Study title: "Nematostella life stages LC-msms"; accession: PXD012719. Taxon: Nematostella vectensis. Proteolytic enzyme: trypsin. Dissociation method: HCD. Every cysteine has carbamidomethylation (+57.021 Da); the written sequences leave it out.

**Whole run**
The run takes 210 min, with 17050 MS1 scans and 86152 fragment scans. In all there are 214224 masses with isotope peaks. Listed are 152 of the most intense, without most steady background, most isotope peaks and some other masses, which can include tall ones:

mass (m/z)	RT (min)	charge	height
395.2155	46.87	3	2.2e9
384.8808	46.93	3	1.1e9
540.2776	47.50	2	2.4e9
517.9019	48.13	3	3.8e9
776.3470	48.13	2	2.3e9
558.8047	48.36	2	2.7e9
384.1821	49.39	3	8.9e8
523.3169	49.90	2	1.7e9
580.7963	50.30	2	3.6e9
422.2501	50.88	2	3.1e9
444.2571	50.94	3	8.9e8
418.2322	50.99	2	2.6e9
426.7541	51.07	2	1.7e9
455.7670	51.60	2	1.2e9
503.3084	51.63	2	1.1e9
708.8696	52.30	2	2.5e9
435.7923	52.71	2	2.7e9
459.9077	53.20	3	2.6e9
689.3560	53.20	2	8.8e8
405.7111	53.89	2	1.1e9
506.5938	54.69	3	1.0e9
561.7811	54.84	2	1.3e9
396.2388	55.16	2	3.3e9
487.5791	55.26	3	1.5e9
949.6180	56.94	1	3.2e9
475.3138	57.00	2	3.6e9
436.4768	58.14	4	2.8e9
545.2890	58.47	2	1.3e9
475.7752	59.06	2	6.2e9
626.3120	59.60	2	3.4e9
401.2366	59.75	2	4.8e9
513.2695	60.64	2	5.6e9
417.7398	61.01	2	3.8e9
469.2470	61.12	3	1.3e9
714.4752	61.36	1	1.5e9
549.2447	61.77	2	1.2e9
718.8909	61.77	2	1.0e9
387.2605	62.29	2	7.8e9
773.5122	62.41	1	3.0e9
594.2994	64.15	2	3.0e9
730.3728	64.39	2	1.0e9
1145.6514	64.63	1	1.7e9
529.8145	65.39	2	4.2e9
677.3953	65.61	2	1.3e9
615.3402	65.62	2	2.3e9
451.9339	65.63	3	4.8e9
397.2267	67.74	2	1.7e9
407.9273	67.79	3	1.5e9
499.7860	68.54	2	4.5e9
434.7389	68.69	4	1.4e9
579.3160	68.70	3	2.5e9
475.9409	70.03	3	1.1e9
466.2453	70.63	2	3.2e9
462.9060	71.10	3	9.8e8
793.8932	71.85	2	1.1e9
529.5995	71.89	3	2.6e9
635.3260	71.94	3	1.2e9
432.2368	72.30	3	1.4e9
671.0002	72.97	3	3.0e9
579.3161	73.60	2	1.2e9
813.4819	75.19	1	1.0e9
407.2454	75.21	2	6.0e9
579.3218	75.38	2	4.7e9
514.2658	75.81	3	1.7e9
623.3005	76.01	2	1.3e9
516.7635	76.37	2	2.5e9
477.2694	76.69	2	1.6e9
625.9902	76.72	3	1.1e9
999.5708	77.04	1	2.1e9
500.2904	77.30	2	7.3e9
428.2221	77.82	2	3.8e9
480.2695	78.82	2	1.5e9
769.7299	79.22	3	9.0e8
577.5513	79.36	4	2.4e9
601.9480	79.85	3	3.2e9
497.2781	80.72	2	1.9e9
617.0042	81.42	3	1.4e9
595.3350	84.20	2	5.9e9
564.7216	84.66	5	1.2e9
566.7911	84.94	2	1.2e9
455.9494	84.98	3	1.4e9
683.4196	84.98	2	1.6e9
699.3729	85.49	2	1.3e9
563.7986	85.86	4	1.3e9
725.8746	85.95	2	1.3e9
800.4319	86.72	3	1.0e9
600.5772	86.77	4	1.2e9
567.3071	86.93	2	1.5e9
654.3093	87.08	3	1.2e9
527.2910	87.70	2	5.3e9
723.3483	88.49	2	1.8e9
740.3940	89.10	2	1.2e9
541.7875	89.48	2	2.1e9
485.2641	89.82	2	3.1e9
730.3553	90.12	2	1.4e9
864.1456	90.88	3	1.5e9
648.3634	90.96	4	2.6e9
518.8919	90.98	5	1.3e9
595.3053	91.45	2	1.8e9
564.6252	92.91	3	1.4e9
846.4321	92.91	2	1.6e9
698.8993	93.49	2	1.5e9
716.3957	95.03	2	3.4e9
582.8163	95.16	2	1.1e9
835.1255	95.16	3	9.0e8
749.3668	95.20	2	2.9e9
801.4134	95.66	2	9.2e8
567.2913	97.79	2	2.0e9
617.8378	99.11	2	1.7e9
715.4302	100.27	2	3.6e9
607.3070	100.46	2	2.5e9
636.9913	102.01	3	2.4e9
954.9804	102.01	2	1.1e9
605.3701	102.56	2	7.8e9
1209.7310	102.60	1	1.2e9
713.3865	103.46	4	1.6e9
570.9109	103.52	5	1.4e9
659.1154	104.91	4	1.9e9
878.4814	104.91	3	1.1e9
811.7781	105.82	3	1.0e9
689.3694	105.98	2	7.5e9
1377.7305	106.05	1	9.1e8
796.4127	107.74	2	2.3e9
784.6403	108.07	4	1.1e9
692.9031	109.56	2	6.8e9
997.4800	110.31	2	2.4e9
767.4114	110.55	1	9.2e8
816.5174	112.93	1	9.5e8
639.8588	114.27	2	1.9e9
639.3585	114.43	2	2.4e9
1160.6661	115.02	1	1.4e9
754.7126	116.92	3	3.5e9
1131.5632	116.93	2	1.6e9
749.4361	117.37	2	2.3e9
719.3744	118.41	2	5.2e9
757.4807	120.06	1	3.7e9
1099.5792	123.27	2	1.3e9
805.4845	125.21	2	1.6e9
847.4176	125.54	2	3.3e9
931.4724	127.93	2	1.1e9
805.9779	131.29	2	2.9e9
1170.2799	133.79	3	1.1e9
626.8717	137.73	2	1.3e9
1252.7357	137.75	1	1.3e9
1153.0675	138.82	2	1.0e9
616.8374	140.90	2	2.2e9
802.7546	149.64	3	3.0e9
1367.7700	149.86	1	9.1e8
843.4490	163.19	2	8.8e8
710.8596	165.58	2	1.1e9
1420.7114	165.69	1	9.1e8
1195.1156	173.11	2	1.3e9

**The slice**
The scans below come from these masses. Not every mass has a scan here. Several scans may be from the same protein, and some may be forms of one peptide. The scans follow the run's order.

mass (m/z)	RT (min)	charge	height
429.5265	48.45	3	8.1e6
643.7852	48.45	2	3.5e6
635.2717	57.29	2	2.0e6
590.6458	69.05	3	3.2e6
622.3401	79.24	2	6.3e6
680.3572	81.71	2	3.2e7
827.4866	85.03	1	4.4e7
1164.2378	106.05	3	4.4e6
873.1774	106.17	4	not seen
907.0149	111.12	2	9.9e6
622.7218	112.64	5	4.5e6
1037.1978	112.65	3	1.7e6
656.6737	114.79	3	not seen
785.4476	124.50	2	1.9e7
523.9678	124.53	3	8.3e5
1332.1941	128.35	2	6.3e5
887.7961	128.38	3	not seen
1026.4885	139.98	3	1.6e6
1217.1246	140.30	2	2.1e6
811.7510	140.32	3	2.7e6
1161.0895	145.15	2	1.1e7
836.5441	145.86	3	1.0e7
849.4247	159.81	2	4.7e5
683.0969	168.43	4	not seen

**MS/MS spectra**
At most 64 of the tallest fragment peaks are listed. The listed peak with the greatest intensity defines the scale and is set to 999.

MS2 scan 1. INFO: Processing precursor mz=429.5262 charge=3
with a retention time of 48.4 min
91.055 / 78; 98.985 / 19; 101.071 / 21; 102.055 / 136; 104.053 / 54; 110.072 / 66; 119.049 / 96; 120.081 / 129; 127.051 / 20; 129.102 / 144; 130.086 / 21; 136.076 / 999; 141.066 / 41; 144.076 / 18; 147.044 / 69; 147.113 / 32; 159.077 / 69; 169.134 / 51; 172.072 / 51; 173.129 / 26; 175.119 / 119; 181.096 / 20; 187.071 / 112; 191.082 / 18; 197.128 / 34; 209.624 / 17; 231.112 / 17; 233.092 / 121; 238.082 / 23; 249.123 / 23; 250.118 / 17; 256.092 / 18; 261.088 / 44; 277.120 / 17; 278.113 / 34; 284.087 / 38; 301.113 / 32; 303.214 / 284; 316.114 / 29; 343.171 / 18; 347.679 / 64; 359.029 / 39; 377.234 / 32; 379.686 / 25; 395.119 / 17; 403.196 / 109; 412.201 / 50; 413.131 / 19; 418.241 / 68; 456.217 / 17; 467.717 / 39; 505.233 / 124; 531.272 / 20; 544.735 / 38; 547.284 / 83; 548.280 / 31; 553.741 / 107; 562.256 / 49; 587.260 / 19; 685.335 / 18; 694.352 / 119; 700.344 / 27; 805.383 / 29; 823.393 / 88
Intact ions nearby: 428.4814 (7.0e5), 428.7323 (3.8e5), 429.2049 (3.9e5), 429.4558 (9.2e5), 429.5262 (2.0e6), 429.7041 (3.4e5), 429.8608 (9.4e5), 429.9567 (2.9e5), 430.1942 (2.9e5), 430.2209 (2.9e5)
Best match: YNGEEFEDKR
ID confidence: 99%
Source protein: glutathione transferase (NEMVEDRAFT_v1g184426, A7S183)
Peak annotations:
mz,ion
102.055,E immonium
120.081,F immonium
136.076,Y immonium
144.076,internal-NG-CO
159.077,internal-GE-CO
172.072,internal-NG
175.119,y1
187.071,internal-GE
209.624,y3++
249.123,internal-EF-CO
250.118,a2
261.088,b2-NH3
277.120,internal-EF
278.113,b2
301.113,internal-NGE
303.214,y2
316.114,internal-GEE
347.679,y5++
403.196,y6-H2O++
412.201,y6++
418.241,y3
467.717,y7-H2O++
505.233,y8++
547.284,y4
553.741,y9-NH3++
562.256,y9++
694.352,y5
805.383,y6-H2O
823.393,y6

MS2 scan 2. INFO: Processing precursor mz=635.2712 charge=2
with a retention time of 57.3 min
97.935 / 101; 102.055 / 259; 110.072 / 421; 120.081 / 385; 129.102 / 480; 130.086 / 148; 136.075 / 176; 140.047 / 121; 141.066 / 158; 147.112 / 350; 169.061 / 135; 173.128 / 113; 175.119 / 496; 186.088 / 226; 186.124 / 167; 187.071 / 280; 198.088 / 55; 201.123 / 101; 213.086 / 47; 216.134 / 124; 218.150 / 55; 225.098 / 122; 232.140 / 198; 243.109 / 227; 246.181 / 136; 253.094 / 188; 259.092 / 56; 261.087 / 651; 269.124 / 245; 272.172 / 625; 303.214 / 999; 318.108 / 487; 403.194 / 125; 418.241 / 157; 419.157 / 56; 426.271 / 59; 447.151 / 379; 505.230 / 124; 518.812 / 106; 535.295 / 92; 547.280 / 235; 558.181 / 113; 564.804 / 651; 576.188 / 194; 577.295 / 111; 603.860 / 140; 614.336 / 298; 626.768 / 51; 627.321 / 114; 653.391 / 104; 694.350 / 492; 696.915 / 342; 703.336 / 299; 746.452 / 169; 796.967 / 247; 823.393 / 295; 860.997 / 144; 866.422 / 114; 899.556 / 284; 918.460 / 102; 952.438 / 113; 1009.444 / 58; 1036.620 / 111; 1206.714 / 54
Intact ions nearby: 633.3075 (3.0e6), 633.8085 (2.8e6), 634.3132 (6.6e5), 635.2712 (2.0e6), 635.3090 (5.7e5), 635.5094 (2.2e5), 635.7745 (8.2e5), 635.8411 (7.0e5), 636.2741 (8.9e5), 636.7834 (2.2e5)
Relative to scan 1, the neutral mass is about 17.03 Da lighter. Recurring here: that scan's y1, y2, y3, y4, y5, y6 and y8++. Shifted by that mass: scan 1's b2 to 261.087.
Best match: YN[Ammonia-loss]GEEFEDKR
ID confidence: 70%
Alternative assignments: another sequence or form 30%
Source protein: glutathione transferase (NEMVEDRAFT_v1g184426, A7S183), if the peptide is right
Peak annotations:
mz,ion
102.055,E immonium
120.081,F immonium
136.075,Y immonium
175.119,y1
261.087,b2
303.214,y2
318.108,b3
403.194,y6-H2O++
418.241,y3
419.157,a4
447.151,b4
505.230,y8++
547.280,y4
558.181,b5-H2O
576.188,b5
694.350,y5
823.393,y6
952.438,y7

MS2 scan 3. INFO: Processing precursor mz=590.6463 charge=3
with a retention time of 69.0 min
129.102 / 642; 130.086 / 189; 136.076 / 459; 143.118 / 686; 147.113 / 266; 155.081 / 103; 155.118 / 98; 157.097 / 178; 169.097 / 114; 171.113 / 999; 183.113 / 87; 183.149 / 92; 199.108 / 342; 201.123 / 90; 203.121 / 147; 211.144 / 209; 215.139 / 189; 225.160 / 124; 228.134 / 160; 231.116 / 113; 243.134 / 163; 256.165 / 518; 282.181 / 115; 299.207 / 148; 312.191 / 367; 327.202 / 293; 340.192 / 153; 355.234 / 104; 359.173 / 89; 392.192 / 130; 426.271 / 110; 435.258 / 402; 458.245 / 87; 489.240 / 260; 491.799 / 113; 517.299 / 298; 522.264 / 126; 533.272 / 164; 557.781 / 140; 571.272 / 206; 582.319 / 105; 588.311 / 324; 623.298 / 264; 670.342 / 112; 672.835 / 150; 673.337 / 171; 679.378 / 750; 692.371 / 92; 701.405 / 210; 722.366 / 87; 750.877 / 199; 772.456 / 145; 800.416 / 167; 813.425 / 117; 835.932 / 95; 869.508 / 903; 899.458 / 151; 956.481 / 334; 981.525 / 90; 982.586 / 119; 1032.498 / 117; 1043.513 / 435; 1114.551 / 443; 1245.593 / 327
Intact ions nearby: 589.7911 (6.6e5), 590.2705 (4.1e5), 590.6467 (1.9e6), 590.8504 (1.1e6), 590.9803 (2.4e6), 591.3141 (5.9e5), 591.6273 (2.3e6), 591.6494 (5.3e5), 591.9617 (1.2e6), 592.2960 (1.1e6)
Best match: VAVGVVMASGGYPGSYKK
ID confidence: 99%
Source protein: Trifunctional purine biosynthetic protein adenosine-3 (NEMVEDRAFT_v1g114087, A7SD96)
Peak annotations:
mz,ion
129.102,y1-H2O
130.086,y1-NH3
136.076,Y immonium
143.118,a2
147.113,y1
155.081,internal-PG
157.097,internal-VG
171.113,b2
203.121,internal-VM-CO
228.134,internal-AVG
231.116,internal-VM
256.165,internal-VGV
299.207,a4
327.202,b4
340.192,y6++
355.234,internal-VGVV
426.271,b5
522.264,y10++
533.272,internal-PGSYK
557.781,y11++
582.319,y5
623.298,y12++
672.835,y13++
673.337,y13++ 13C
679.378,y6
722.366,y14++
750.877,y15++
800.416,y16++
835.932,y17++
899.458,y8
956.481,y9
1043.513,y10
1114.551,y11
1245.593,y12

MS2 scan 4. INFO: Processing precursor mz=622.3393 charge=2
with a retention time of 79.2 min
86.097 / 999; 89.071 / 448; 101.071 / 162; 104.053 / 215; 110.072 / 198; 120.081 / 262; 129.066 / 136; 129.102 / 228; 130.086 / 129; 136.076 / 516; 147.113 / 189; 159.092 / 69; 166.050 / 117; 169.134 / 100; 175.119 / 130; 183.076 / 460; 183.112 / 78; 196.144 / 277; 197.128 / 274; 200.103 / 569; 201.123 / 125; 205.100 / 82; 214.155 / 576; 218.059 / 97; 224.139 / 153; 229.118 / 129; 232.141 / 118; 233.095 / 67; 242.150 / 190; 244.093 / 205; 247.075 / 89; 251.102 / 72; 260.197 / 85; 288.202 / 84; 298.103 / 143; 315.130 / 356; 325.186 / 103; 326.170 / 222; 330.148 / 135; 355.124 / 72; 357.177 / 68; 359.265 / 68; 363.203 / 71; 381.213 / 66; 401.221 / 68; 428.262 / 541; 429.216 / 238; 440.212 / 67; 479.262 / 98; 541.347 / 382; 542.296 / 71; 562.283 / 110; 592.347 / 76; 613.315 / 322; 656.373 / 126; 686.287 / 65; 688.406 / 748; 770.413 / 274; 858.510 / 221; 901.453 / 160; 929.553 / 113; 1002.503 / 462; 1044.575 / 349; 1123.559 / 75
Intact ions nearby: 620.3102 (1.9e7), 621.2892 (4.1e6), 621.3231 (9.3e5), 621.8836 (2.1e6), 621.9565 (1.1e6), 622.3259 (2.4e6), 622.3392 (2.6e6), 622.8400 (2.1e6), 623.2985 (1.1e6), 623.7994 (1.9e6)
Best match: AQDAGIPTMVIK
ID confidence: 99%
Source protein: Trifunctional purine biosynthetic protein adenosine-3 (NEMVEDRAFT_v1g114087, A7SD96)
Peak annotations:
mz,ion
86.097,L/I immonium
101.071,Q immonium
104.053,M immonium
129.102,y1-H2O
130.086,y1-NH3
147.113,y1
183.076,b2-NH3
200.103,b2
244.093,internal-DAG
260.197,y2
298.103,b3-NH3
315.130,b3
330.148,internal-PTM
357.177,internal-DAGI
359.265,y3
429.216,internal-PTMV
542.296,internal-PTMVI
688.406,y6
858.510,y8
929.553,y9
1044.575,y10
Probable second peptide in the scan: QITMNDLPVGR (2+, m/z 622.33): y1 175.119, y2 232.141, b2 242.150, y4 428.262, y5 541.347, y6 656.373, y7 770.413, y8 901.453, y9 1002.503

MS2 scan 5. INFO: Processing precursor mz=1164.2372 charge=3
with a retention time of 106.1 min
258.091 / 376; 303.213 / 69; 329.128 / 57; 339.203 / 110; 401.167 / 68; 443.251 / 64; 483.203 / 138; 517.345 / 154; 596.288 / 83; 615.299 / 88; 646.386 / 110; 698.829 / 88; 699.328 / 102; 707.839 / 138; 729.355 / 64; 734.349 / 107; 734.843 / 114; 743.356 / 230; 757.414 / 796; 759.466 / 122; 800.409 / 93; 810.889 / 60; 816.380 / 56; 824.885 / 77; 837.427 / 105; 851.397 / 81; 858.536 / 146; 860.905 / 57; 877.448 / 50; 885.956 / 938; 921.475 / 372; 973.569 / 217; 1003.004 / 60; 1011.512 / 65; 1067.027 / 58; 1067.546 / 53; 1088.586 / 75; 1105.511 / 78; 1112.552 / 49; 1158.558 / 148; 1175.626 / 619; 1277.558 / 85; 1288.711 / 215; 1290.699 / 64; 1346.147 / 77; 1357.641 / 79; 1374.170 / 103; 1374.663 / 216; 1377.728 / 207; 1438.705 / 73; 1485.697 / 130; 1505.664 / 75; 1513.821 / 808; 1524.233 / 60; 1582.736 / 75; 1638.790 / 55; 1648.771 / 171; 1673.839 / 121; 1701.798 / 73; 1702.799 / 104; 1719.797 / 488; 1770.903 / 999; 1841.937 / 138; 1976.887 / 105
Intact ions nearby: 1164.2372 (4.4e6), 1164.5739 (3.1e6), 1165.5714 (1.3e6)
Best match: TLLDGDKGPNTGGMGAYAPCPQISDDVLETIKR with an M+1 precursor
ID confidence: 99%
Source protein: Trifunctional purine biosynthetic protein adenosine-3 (NEMVEDRAFT_v1g114087, A7SD96)
Peak annotations:
mz,ion
258.091,internal-PC
303.213,y2
329.128,internal-APC
339.203,internal-PQI
401.167,internal-LDGD
443.251,b4
483.203,internal-PCPQ
517.345,y4
596.288,internal-PCPQI
615.299,b6
646.386,y5
698.829,b15-H2O++
699.328,b15-NH3++
707.839,b15++
734.349,b16-H2O++
734.843,b16-NH3++
743.356,b16++
757.414,y13++
759.466,y6
800.409,b8
816.380,b17-NH3++
824.885,b17++
837.427,y14++
851.397,b18-H2O++
858.536,y7
877.448,y15-NH3++
885.956,y15++
921.475,y16++
973.569,y8
1003.004,y17++
1011.512,b10
1067.027,y19++
1088.586,y9
1112.552,b11
1175.626,y10
1288.711,y11
1357.641,b14
1374.170,y26++
1374.663,y26++ 13C
1485.697,b16
1513.821,y13
1524.233,y29++
1648.771,b17
1673.839,y14
1701.798,b18-H2O
1702.799,b18-H2O 13C
1719.797,b18
1770.903,y15
1841.937,y16
1976.887,b20

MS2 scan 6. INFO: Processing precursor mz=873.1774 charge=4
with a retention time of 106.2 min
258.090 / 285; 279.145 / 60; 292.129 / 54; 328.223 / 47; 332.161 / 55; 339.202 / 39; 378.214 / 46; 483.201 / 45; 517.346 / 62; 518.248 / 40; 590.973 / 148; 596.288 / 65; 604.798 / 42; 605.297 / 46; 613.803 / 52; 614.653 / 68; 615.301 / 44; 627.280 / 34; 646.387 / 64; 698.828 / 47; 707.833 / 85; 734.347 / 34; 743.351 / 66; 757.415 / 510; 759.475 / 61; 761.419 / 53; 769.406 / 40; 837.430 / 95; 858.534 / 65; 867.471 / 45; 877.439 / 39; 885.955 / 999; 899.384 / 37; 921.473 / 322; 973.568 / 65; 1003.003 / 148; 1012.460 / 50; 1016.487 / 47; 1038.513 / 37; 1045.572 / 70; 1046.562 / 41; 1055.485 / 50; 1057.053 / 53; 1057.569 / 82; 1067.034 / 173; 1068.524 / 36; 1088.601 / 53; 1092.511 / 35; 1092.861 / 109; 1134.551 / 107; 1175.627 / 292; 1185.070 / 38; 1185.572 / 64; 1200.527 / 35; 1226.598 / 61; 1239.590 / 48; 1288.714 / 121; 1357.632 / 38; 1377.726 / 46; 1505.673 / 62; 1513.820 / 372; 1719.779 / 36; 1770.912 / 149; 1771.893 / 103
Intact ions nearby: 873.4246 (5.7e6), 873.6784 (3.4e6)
Best match: TLLDGDKGPNTGGMGAYAPCPQISDDVLETIKR
ID confidence: 99%
Source protein: Trifunctional purine biosynthetic protein adenosine-3 (NEMVEDRAFT_v1g114087, A7SD96)
Peak annotations:
mz,ion
258.090,internal-PC
292.129,internal-GAY
328.223,b3
332.161,internal-YAP
339.202,internal-PQI
483.201,internal-PCPQ
517.346,y4
590.973,y15+++
596.288,internal-PCPQI
604.798,b13-H2O++
605.297,b13-NH3++
613.803,b13++
614.653,y16+++
615.301,b6
646.387,y5
698.828,b15-H2O++
707.833,b15++
734.347,b16-H2O++
743.351,b16++
757.415,y13++
759.475,y6
837.430,y14++
858.534,y7
877.439,y15-NH3++
885.955,y15++
921.473,y16++
973.568,y8
1003.003,y17++
1016.487,y29+++
1038.513,y18++
1067.034,y19++
1088.601,y9
1175.627,y10
1226.598,b13
1288.714,y11
1357.632,b14
1513.820,y13
1719.779,b18
1770.912,y15

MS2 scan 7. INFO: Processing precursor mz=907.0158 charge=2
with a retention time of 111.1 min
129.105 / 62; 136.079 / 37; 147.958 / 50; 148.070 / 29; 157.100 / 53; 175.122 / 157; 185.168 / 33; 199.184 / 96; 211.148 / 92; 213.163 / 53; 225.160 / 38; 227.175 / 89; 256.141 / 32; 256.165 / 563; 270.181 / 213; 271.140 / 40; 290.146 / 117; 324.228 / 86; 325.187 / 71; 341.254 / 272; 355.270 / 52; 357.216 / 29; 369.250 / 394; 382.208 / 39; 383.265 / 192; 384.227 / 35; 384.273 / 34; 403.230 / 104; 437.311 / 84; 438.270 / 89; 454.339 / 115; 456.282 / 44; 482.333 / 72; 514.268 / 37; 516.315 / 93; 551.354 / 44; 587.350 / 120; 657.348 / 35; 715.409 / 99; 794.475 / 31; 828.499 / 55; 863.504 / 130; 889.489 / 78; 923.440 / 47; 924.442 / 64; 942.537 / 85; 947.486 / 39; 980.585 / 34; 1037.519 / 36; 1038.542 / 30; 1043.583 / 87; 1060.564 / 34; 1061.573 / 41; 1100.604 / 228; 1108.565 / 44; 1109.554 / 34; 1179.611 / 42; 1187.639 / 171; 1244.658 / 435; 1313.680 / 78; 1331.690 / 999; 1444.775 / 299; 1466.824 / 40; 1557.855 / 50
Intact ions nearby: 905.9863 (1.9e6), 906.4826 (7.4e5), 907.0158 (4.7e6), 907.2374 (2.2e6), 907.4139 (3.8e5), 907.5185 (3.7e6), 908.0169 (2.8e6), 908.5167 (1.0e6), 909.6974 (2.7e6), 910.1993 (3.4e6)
Best match: VGVLISGSGTNLQALIDR
ID confidence: 99%
Source protein: Trifunctional purine biosynthetic protein adenosine-3 (NEMVEDRAFT_v1g114087, A7SD96)
Peak annotations:
mz,ion
227.175,internal-LI
256.165,b3
270.181,internal-GVL
290.146,y2
341.254,a4
369.250,b4
383.265,internal-GVLI
403.230,y3
454.339,a5
482.333,b5
516.315,y4
551.354,b6-H2O
587.350,y5
657.348,y13-H2O++
715.409,y6
828.499,y7
942.537,y8
1043.583,y9
1100.604,y10
1187.639,y11
1244.658,y12
1313.680,y13-H2O
1331.690,y13
1444.775,y14
1557.855,y15

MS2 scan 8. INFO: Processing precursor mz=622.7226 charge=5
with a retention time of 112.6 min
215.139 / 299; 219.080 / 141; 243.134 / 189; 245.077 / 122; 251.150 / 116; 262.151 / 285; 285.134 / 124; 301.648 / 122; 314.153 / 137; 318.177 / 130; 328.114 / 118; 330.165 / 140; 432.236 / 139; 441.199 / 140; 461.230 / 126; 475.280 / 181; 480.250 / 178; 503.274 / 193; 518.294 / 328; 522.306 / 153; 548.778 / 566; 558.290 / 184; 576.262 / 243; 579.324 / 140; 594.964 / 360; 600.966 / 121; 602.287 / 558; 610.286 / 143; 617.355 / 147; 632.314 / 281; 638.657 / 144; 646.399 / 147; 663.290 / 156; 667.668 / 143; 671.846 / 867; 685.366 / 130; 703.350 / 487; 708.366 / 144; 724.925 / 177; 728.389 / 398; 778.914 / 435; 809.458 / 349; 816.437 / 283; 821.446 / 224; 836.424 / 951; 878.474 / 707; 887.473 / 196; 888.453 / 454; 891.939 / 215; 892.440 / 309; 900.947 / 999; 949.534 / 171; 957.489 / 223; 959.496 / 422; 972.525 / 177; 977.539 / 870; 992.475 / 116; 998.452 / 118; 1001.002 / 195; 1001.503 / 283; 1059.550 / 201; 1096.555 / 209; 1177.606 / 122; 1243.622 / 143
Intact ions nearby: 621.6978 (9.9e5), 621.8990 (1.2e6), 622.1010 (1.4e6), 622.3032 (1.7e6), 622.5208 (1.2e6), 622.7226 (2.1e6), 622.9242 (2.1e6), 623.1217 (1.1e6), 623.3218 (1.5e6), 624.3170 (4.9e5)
Best match: GLTIHGLEGVMSLEDTLVFHAGTKPNESR with an M+1 precursor
ID confidence: 99%
Source protein: Trifunctional purine biosynthetic protein adenosine-3 (NEMVEDRAFT_v1g114087, A7SD96)
Peak annotations:
mz,ion
215.139,internal-LT
219.080,internal-MS
243.134,internal-LE
245.077,internal-ED
251.150,internal-IH
262.151,y2
285.134,internal-FH
301.648,y5++
330.165,internal-SLE
480.250,y9++
522.306,b5
548.778,y10++
579.324,b6
600.966,y16+++
602.287,y5
638.657,y17+++
667.668,y18+++
671.846,y12++
728.389,y13++
778.914,y14++
821.446,b8
836.424,y15++
878.474,b9
888.453,y8
891.939,y16-H2O++
892.440,y16-NH3++
900.947,y16++
957.489,y17++
959.496,y9
977.539,b10
1001.002,y18++
1001.503,y18++ 13C
1096.555,y10
1177.606,b12-H2O
1243.622,y11

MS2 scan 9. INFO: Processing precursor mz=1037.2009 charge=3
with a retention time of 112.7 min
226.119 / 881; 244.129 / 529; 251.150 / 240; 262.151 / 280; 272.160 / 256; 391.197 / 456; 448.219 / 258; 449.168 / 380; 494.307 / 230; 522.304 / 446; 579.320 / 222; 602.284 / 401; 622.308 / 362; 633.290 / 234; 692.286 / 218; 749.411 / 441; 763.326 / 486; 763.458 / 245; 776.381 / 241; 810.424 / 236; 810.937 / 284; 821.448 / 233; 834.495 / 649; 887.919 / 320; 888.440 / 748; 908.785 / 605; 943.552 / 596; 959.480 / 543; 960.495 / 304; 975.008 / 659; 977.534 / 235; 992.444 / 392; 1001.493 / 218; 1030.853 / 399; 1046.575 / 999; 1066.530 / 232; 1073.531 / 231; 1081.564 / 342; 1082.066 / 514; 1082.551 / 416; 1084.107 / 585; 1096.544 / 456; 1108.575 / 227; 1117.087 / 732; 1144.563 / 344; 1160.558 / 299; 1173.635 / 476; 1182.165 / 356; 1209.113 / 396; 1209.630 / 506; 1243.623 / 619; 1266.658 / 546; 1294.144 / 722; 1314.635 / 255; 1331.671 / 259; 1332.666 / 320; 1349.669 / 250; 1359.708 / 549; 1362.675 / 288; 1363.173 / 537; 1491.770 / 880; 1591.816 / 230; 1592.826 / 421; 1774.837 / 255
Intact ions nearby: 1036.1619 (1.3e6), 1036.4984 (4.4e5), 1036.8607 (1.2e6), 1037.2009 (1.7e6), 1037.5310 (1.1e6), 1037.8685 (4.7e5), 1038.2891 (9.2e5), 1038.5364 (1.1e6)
Best match: GLTIHGLEGVMSLEDTLVFHAGTKPNESR with an M+1 precursor
ID confidence: 99%
Source protein: Trifunctional purine biosynthetic protein adenosine-3 (NEMVEDRAFT_v1g114087, A7SD96)
Peak annotations:
mz,ion
262.151,y2
272.160,b3
391.197,y3
494.307,a5
522.304,b5
579.320,b6
602.284,y5
622.308,y11++
821.448,b8
888.440,y8
959.480,y9
977.534,b10
1030.853,p-H2O+++
1066.530,y19++
1096.544,y10
1108.575,b11
1144.563,y21++
1209.113,y22++
1243.623,y11
1294.144,y24++
1359.708,b26++
1362.675,y25++
1363.173,y25++ 13C

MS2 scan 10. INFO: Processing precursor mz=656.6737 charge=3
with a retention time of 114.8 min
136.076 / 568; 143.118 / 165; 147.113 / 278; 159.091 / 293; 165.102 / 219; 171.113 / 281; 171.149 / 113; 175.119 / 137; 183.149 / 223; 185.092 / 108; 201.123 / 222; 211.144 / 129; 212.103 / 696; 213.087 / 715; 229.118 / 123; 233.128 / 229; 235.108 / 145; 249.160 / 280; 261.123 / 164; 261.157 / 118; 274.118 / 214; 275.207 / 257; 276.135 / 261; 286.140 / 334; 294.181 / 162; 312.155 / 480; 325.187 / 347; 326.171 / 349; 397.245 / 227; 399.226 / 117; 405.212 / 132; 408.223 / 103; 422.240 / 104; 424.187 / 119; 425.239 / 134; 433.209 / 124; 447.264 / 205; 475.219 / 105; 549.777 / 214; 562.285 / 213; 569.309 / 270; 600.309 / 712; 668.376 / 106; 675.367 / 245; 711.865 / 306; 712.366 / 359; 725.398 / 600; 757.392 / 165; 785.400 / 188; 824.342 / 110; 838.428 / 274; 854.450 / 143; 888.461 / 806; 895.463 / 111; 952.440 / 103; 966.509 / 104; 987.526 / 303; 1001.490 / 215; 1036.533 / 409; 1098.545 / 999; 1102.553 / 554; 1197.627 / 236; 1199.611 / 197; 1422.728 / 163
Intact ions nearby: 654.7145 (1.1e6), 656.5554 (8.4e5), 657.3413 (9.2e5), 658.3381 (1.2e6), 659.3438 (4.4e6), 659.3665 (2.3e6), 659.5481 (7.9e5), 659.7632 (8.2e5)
Best match: LGLDFPNLPYYIDGDKK
ID confidence: 99%
Source protein: glutathione transferase (NEMVEDRAFT_v1g184426, A7S183)
Peak annotations:
mz,ion
136.076,Y immonium
143.118,a2
147.113,y1
171.113,b2
275.207,y2
286.140,internal-GLD
325.187,internal-PNL
399.226,b4
422.240,internal-PNLP
424.187,internal-PYY
433.209,internal-GLDF
549.777,y9++
562.285,y5
675.367,y6
711.865,y12++
712.366,y12++ 13C
757.392,b7
785.400,y13++
838.428,y7
1001.490,y8
1098.545,y9
1422.728,y12

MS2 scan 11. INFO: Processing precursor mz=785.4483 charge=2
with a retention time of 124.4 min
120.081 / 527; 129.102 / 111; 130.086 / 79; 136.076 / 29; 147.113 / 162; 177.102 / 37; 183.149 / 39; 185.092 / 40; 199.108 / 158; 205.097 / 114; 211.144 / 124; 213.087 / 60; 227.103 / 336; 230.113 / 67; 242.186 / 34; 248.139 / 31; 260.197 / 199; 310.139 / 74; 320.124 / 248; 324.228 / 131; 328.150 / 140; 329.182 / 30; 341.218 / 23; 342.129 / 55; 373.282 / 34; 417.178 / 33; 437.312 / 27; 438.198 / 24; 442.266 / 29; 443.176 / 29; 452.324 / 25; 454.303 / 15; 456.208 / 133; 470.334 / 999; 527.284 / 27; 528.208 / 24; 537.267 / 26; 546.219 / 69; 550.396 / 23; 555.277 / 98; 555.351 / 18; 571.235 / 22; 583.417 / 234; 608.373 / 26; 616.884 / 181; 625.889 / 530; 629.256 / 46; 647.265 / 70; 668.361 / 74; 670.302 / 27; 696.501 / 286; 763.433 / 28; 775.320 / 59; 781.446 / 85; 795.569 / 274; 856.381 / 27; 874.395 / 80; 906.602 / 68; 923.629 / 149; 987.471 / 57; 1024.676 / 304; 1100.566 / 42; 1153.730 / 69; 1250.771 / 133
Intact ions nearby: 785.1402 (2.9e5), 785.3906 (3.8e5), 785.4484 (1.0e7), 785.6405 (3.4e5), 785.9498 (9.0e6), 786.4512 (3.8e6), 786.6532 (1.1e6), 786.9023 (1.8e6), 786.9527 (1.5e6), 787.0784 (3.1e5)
Best match: FGDPETQVLLPLLK
ID confidence: 99%
Source protein: Trifunctional purine biosynthetic protein adenosine-3 (NEMVEDRAFT_v1g114087, A7SD96)
Peak annotations:
mz,ion
120.081,F immonium
129.102,y1-H2O
130.086,y1-NH3
147.113,y1
177.102,a2
183.149,internal-LP-CO
185.092,internal-DP-CO
199.108,internal-PE-CO
205.097,b2
211.144,internal-LP
213.087,internal-DP
227.103,internal-PE
230.113,internal-TQ
242.186,y2-H2O
260.197,y2
310.139,internal-PET-H2O
320.124,b3
324.228,internal-LLP
328.150,internal-PET
329.182,internal-TQV
341.218,internal-QVL
342.129,internal-DPE
373.282,y3
417.178,b4
437.312,internal-LLPL
442.266,internal-TQVL
443.176,internal-DPET
452.324,y4-H2O
454.303,internal-QVLL
456.208,internal-PETQ
470.334,y4
528.208,b5-H2O
546.219,b5
555.277,internal-PETQV
583.417,y5
616.884,y11-H2O++
625.889,y11++
629.256,b6-H2O
647.265,b6
668.361,internal-PETQVL
696.501,y6
775.320,b7
795.569,y7
856.381,b8-H2O
874.395,b8
906.602,y8-NH3
923.629,y8
987.471,b9
1024.676,y9
1100.566,b10
1250.771,y11

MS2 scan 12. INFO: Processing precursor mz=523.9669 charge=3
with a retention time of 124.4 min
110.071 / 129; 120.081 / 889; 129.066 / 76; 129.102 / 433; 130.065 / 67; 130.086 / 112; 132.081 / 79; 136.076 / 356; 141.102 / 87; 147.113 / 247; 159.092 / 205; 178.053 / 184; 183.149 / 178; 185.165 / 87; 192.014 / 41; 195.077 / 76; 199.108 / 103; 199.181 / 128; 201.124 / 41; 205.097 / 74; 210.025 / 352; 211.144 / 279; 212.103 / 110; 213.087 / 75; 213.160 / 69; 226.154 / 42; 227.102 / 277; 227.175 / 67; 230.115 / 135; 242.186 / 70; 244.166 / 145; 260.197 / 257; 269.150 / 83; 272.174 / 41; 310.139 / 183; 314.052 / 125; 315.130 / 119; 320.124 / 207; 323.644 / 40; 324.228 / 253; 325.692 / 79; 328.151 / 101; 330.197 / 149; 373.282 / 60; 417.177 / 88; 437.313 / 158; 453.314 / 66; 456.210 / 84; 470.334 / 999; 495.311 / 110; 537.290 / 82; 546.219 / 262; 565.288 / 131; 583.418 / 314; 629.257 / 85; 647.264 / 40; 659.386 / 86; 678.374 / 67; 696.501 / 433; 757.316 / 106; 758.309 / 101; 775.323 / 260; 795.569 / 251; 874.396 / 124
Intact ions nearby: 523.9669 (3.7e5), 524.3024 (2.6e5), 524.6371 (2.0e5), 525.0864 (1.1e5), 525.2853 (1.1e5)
The same neutral mass as scan 11, at another charge and at about the same time. The peaks in common include that scan's b8, y1, y2, y3, y4, y5, y6 and y7.
Best match: FGDPETQVLLPLLK
ID confidence: 99%
Source protein: Trifunctional purine biosynthetic protein adenosine-3 (NEMVEDRAFT_v1g114087, A7SD96)
Peak annotations:
mz,ion
120.081,F immonium
129.102,y1-H2O
130.086,y1-NH3
147.113,y1
183.149,internal-LP-CO
185.165,internal-VL-CO
199.108,internal-PE-CO
199.181,internal-LL-CO
205.097,b2
211.144,internal-LP
212.103,internal-TQ-H2O
213.087,internal-DP
213.160,internal-VL
227.102,internal-PE
227.175,internal-LL
230.115,internal-TQ
242.186,y2-H2O
260.197,y2
310.139,internal-PET-H2O
320.124,b3
324.228,internal-LLP
328.151,internal-PET
373.282,y3
417.177,b4
437.313,internal-LLPL
456.210,internal-PETQ
470.334,y4
546.219,b5
583.418,y5
629.257,b6-H2O
647.264,b6
696.501,y6
757.316,b7-H2O
775.323,b7
795.569,y7
874.396,b8

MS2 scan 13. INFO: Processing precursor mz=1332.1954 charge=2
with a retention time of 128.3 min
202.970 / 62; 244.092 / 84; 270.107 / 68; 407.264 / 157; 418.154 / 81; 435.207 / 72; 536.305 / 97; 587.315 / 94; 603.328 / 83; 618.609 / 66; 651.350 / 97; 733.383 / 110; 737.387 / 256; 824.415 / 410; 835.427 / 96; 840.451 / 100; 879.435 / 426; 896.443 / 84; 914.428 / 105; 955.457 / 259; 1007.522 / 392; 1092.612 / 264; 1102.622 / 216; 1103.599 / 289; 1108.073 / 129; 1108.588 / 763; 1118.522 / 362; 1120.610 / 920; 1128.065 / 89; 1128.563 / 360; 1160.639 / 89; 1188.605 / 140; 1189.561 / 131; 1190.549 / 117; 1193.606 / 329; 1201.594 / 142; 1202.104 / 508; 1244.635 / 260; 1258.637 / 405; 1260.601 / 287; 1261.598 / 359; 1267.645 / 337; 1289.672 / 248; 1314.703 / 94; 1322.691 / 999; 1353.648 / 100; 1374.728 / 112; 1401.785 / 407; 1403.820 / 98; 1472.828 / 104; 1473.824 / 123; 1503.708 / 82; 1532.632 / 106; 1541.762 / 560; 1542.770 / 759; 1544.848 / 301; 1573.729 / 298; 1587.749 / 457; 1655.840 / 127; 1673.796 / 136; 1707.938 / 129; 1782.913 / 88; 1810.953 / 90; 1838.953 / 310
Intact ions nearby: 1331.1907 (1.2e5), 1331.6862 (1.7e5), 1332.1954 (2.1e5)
Best match: AFLDRFEKLPAIAAYMSSNEFIK with an M+2 precursor
ID confidence: 99%
Source protein: glutathione transferase (NEMVEDRAFT_v1g184426, A7S183)
Peak annotations:
mz,ion
244.092,internal-NE
407.264,y3
418.154,internal-SSNE
536.305,y4
587.315,internal-PAIAAY
603.328,b5
737.387,y6
824.415,y7
879.435,b7
955.457,y8
1007.522,b8
1092.612,a9
1102.622,b9-H2O
1103.599,b9-NH3
1108.073,y19++
1118.522,y9
1120.610,b9
1128.065,b20++
1128.563,b20++ 13C
1189.561,y10
1201.594,b21++
1202.104,b21++ 13C
1260.601,y11
1261.598,y11 13C
1322.691,p-NH3++
1401.785,b12
1472.828,b13
1473.824,b13 13C
1541.762,y14
1542.770,y14 13C
1782.913,y16

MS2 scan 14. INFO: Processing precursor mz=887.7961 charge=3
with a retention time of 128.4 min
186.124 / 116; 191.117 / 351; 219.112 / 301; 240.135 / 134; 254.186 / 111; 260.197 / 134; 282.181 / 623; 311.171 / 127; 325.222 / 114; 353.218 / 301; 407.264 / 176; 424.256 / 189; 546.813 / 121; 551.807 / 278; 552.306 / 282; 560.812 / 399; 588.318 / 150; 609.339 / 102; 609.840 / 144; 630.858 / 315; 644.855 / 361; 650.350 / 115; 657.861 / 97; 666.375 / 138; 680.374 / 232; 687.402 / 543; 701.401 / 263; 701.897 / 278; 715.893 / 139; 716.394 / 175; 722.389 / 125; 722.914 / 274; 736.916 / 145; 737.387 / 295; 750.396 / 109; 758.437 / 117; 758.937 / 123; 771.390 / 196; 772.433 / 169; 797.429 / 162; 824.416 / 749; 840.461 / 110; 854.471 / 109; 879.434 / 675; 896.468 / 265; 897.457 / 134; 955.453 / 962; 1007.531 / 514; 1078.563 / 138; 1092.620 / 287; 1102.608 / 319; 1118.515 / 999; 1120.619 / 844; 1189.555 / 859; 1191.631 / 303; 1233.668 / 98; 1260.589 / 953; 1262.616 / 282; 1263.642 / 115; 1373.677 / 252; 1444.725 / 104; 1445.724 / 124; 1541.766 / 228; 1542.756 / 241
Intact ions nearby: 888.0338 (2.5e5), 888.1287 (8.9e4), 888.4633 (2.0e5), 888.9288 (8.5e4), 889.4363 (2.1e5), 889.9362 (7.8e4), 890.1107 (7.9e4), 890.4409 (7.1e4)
Best match: AFLDRFEKLPAIAAYMSSNEFIK
ID confidence: 99%
Source protein: glutathione transferase (NEMVEDRAFT_v1g184426, A7S183)
Peak annotations:
mz,ion
191.117,a2
219.112,b2
260.197,y2
282.181,internal-LPA
353.218,internal-PAIA
407.264,y3
424.256,internal-PAIAA
551.807,b9-H2O++
552.306,b9-H2O++ 13C
560.812,b9++
609.339,b10++
609.840,b10++ 13C
644.855,b11++
650.350,y5
701.401,b12++
701.897,b12++ 13C
736.916,b13++
737.387,y6
750.396,b6
771.390,y14++
772.433,b14++
824.416,y7
879.434,b7
955.453,y8
1007.531,b8
1092.620,a9
1102.608,b9-H2O
1118.515,y9
1120.619,b9
1189.555,y10
1260.589,y11
1373.677,y12
1444.725,y13
1445.724,y13 13C
1541.766,y14
1542.756,y14 13C

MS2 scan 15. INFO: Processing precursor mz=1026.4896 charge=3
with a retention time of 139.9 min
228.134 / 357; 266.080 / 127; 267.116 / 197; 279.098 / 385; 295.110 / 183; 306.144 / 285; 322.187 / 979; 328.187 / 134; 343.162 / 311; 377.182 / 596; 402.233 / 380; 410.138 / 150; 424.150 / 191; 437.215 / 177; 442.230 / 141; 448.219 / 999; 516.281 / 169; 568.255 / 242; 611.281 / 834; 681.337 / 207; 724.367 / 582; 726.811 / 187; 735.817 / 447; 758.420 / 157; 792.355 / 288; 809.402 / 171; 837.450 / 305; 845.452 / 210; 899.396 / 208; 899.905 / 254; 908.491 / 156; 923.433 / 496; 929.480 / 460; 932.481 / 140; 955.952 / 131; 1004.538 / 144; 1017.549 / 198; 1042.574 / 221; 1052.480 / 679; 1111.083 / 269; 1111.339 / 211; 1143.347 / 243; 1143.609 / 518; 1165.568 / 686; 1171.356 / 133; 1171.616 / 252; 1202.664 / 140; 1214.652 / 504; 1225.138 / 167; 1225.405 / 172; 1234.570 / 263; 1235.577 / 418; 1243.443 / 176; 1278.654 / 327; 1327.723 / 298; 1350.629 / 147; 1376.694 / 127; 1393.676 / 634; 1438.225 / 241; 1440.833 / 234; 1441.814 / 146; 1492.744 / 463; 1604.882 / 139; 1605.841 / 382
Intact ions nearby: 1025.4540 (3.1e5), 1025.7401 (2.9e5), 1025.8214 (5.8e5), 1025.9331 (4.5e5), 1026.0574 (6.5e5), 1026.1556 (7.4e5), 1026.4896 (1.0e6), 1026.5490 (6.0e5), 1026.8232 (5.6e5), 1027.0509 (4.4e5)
Best match: YDMCGKTEEEKVIVDILENQLMDFR with an M+2 precursor
ID confidence: 99%
Source protein: glutathione transferase (NEMVEDRAFT_v1g184426, A7S183)
Peak annotations:
mz,ion
279.098,b2
322.187,y2
328.187,internal-IVD
410.138,b3
437.215,y3
568.255,y4
681.337,y5
726.811,b12-H2O++
735.817,b12++
792.355,b13++
809.402,y6
899.396,b15++
899.905,b15++ 13C
908.491,y15-NH3++
923.433,y7
955.952,b16++
1052.480,y8
1165.568,y9
1225.138,y20++
1243.443,b10
1278.654,y10
1393.676,y11
1492.744,y12
1605.841,y13

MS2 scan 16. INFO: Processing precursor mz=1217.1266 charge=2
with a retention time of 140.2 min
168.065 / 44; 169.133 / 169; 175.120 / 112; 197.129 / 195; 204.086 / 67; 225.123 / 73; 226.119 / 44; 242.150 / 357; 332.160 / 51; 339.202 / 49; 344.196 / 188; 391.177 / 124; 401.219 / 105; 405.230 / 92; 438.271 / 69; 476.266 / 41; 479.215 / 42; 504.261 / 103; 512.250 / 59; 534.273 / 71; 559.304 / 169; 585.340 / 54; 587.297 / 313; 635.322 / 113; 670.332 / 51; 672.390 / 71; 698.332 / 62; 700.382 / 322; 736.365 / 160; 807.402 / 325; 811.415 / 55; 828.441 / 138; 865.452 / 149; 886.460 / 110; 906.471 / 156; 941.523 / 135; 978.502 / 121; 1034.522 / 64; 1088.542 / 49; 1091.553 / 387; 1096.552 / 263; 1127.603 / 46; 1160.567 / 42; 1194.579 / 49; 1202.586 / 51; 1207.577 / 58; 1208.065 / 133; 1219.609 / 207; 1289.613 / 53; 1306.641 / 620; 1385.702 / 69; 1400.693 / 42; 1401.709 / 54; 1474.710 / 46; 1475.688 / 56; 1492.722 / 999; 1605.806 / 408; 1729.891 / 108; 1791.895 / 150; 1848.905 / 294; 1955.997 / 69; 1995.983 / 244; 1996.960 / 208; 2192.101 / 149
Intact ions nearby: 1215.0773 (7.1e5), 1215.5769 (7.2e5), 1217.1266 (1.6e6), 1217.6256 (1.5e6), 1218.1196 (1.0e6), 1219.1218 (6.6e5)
Best match: IQPVFGWIWSQGQVATTEMVR
ID confidence: 99%
Source protein: Trifunctional purine biosynthetic protein adenosine-3 (NEMVEDRAFT_v1g114087, A7SD96)
Peak annotations:
mz,ion
169.133,internal-PV-CO
175.120,y1
197.129,internal-PV
225.123,b2-NH3
226.119,internal-QP
242.150,b2
339.202,b3
344.196,internal-PVF
391.177,internal-FGW
401.219,internal-PVFG
405.230,y3
438.271,b4
504.261,internal-FGWI
534.273,y4
585.340,b5
587.297,internal-PVFGW
635.322,y5
700.382,internal-PVFGWI
736.365,y6
807.402,y7
811.415,b7-NH3
828.441,b7
906.471,y8
941.523,b8
1034.522,y9
1091.553,y10
1096.552,y19++
1127.603,b9
1202.586,y11-NH3
1219.609,y11
1289.613,y12-NH3
1306.641,y12
1474.710,y13-H2O
1475.688,y13-NH3
1492.722,y13
1605.806,y14
1791.895,y15
1848.905,y16
1995.983,y17
2192.101,y19

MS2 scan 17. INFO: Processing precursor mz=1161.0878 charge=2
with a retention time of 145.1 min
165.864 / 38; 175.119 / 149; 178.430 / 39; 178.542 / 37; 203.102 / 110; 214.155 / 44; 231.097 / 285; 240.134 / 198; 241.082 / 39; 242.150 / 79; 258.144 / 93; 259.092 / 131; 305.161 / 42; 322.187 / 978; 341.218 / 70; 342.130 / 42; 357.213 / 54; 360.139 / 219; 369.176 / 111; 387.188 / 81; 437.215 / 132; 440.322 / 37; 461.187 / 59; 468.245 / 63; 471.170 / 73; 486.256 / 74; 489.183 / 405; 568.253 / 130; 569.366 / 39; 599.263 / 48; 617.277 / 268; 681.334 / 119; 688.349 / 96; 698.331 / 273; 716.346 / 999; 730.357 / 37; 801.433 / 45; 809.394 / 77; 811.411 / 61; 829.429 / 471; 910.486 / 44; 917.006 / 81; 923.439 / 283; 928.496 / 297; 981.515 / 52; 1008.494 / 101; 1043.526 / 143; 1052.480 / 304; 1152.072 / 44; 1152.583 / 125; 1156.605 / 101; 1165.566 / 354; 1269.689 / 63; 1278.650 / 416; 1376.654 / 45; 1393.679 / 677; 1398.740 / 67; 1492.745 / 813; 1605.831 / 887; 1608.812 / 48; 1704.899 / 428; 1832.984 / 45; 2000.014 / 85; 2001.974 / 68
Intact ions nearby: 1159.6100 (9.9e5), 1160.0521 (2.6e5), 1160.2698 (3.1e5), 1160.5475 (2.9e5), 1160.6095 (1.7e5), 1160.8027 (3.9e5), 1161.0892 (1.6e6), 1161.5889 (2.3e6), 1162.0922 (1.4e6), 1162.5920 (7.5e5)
Best match: TEEEKVIVDILENQLMDFR
ID confidence: 99%
Source protein: glutathione transferase (NEMVEDRAFT_v1g184426, A7S183)
Peak annotations:
mz,ion
175.119,y1
203.102,a2
214.155,internal-QL-CO
231.097,b2
240.134,internal-EK-H2O
241.082,internal-EE-H2O
242.150,internal-QL
258.144,internal-EK
259.092,internal-EE
305.161,y2-NH3
322.187,y2
342.130,b3-H2O
357.213,internal-EKV
360.139,b3
369.176,internal-EEK-H2O
387.188,internal-EEK
437.215,y3
440.322,internal-KVIV
461.187,a4
471.170,b4-H2O
486.256,internal-EEKV
489.183,b4
568.253,y4
599.263,b5-H2O
617.277,b5
681.334,y5
688.349,a6
698.331,b6-H2O
716.346,b6
801.433,a7
809.394,y6
811.411,b7-H2O
829.429,b7
910.486,b8-H2O
917.006,y15++
923.439,y7
928.496,b8
981.515,y16++
1043.526,b9
1052.480,y8
1152.072,p-H2O++
1152.583,p-NH3++
1156.605,b10
1165.566,y9
1269.689,b11
1278.650,y10
1376.654,y11-NH3
1393.679,y11
1398.740,b12
1492.745,y12
1605.831,y13
1704.899,y14
1832.984,y15

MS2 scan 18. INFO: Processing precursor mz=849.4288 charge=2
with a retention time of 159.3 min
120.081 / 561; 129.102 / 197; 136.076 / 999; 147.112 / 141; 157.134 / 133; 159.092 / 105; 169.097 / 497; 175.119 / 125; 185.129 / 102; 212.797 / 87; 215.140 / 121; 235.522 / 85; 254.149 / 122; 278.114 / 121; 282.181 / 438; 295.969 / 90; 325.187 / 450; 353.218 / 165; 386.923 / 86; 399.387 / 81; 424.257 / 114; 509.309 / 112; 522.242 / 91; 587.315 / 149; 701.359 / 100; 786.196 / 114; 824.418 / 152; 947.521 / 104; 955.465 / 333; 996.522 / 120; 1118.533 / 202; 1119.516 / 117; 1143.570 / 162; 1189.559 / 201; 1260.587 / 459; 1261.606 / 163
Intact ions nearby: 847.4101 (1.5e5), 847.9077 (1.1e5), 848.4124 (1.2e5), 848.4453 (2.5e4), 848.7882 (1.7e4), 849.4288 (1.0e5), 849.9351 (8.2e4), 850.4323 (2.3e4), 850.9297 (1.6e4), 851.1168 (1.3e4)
Relative to scan 14, the neutral mass is about 963.52 Da lighter. Recurring here: that scan's y7, y8, y9, y10 and y11.
Best match: [Carbamyl]-LPAIAAYMSSNEFIK
ID confidence: 80%
Alternative assignments: another sequence or form 20%
Source protein: glutathione transferase (NEMVEDRAFT_v1g184426, A7S183), if the peptide is right
Peak annotations:
mz,ion
120.081,F immonium
129.102,a1
136.076,Y immonium
147.112,y1
157.134,internal-AI-CO
169.097,internal-PA
185.129,internal-AI
254.149,b2
282.181,internal-PAI
325.187,b3
353.218,internal-PAIA
424.257,internal-PAIAA
509.309,b5
587.315,internal-PAIAAY
824.418,y7
955.465,y8
1118.533,y9
1189.559,y10
1260.587,y11

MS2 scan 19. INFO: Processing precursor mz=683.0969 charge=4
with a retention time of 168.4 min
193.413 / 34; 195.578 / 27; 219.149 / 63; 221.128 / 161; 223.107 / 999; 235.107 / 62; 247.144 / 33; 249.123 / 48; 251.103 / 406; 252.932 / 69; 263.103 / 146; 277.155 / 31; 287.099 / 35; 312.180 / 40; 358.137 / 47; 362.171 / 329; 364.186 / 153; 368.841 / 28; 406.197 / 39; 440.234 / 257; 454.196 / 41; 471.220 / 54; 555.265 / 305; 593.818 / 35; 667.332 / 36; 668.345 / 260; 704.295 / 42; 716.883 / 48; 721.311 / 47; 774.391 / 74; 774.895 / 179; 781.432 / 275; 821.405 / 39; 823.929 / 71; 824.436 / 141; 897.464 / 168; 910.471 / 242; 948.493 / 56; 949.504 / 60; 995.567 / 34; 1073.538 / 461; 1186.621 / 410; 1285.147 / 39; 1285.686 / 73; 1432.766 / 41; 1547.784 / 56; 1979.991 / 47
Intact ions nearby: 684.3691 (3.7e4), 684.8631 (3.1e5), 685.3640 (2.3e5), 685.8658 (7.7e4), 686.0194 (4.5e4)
Best match: SYLAGDNLTFVDFVLYELLDQHR with an M+1 precursor
ID confidence: 99%
Source protein: glutathione transferase (NEMVEDRAFT_v1g184426, A7S183)
Peak annotations:
mz,ion
219.149,internal-FV-CO
221.128,internal-TF-CO
223.107,a2
235.107,internal-DF-CO
247.144,internal-FV
249.123,internal-TF
251.103,b2
263.103,internal-DF
277.155,internal-YL
287.099,internal-GDN
312.180,y2
358.137,internal-AGDN
362.171,internal-FVD
364.186,b3
406.197,internal-LYE
440.234,y3
555.265,y4
593.818,y9++
668.345,y5
704.295,b7-NH3
716.883,y11++
721.311,b7
774.391,y12++
774.895,y12++ 13C
781.432,y6
823.929,y13++
824.436,y13++ 13C
897.464,y14++
910.471,y7
1073.538,y8
1186.621,y9
1285.686,y10
1432.766,y11
1547.784,y12

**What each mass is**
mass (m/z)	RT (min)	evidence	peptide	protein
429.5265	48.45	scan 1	YNGEEFEDKR	glutathione transferase (A7S183)
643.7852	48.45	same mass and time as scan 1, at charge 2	YNGEEFEDKR	glutathione transferase (A7S183)
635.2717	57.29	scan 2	YN[Ammonia-loss]GEEFEDKR (uncertain)	glutathione transferase (A7S183), if the peptide is right
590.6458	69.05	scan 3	VAVGVVMASGGYPGSYKK	Trifunctional purine biosynthetic protein adenosine-3 (A7SD96)
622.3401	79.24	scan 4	AQDAGIPTMVIK	Trifunctional purine biosynthetic protein adenosine-3 (A7SD96)
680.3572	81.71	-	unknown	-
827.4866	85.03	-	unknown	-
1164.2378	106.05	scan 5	TLLDGDKGPNTGGMGAYAPCPQISDDVLETIKR with an M+1 precursor	Trifunctional purine biosynthetic protein adenosine-3 (A7SD96)
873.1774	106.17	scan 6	TLLDGDKGPNTGGMGAYAPCPQISDDVLETIKR	Trifunctional purine biosynthetic protein adenosine-3 (A7SD96)
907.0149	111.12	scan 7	VGVLISGSGTNLQALIDR	Trifunctional purine biosynthetic protein adenosine-3 (A7SD96)
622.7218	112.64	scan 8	GLTIHGLEGVMSLEDTLVFHAGTKPNESR with an M+1 precursor	Trifunctional purine biosynthetic protein adenosine-3 (A7SD96)
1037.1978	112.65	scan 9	GLTIHGLEGVMSLEDTLVFHAGTKPNESR with an M+1 precursor	Trifunctional purine biosynthetic protein adenosine-3 (A7SD96)
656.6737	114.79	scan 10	LGLDFPNLPYYIDGDKK	glutathione transferase (A7S183)
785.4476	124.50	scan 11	FGDPETQVLLPLLK	Trifunctional purine biosynthetic protein adenosine-3 (A7SD96)
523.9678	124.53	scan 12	FGDPETQVLLPLLK	Trifunctional purine biosynthetic protein adenosine-3 (A7SD96)
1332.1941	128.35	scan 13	AFLDRFEKLPAIAAYMSSNEFIK with an M+2 precursor	glutathione transferase (A7S183)
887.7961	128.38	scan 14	AFLDRFEKLPAIAAYMSSNEFIK	glutathione transferase (A7S183)
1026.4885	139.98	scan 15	YDMCGKTEEEKVIVDILENQLMDFR with an M+2 precursor	glutathione transferase (A7S183)
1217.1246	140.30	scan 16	IQPVFGWIWSQGQVATTEMVR	Trifunctional purine biosynthetic protein adenosine-3 (A7SD96)
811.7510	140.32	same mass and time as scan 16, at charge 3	IQPVFGWIWSQGQVATTEMVR	Trifunctional purine biosynthetic protein adenosine-3 (A7SD96)
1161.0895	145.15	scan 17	TEEEKVIVDILENQLMDFR	glutathione transferase (A7S183)
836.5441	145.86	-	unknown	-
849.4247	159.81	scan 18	[Carbamyl]-LPAIAAYMSSNEFIK (uncertain)	glutathione transferase (A7S183), if the peptide is right
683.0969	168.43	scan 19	SYLAGDNLTFVDFVLYELLDQHR with an M+1 precursor	glutathione transferase (A7S183)

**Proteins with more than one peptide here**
- Scans 1, 10, 13, 14, 15, 17 and 19: 6 peptides of glutathione transferase (NEMVEDRAFT_v1g184426, A7S183). These scans cover residues 23-32, 48-64, 82-106, 145-167 and 182-204 of its 215 residues. Scans 2 and 18 may belong here too.
- Scans 3, 4, 5, 6, 7, 8, 9, 11, 12 and 16: 7 peptides of Trifunctional purine biosynthetic protein adenosine-3 (NEMVEDRAFT_v1g114087, A7SD96). These scans cover residues 222-254, 295-308, 335-381, 717-737, 824-841 and 867-878 of its 1022 residues.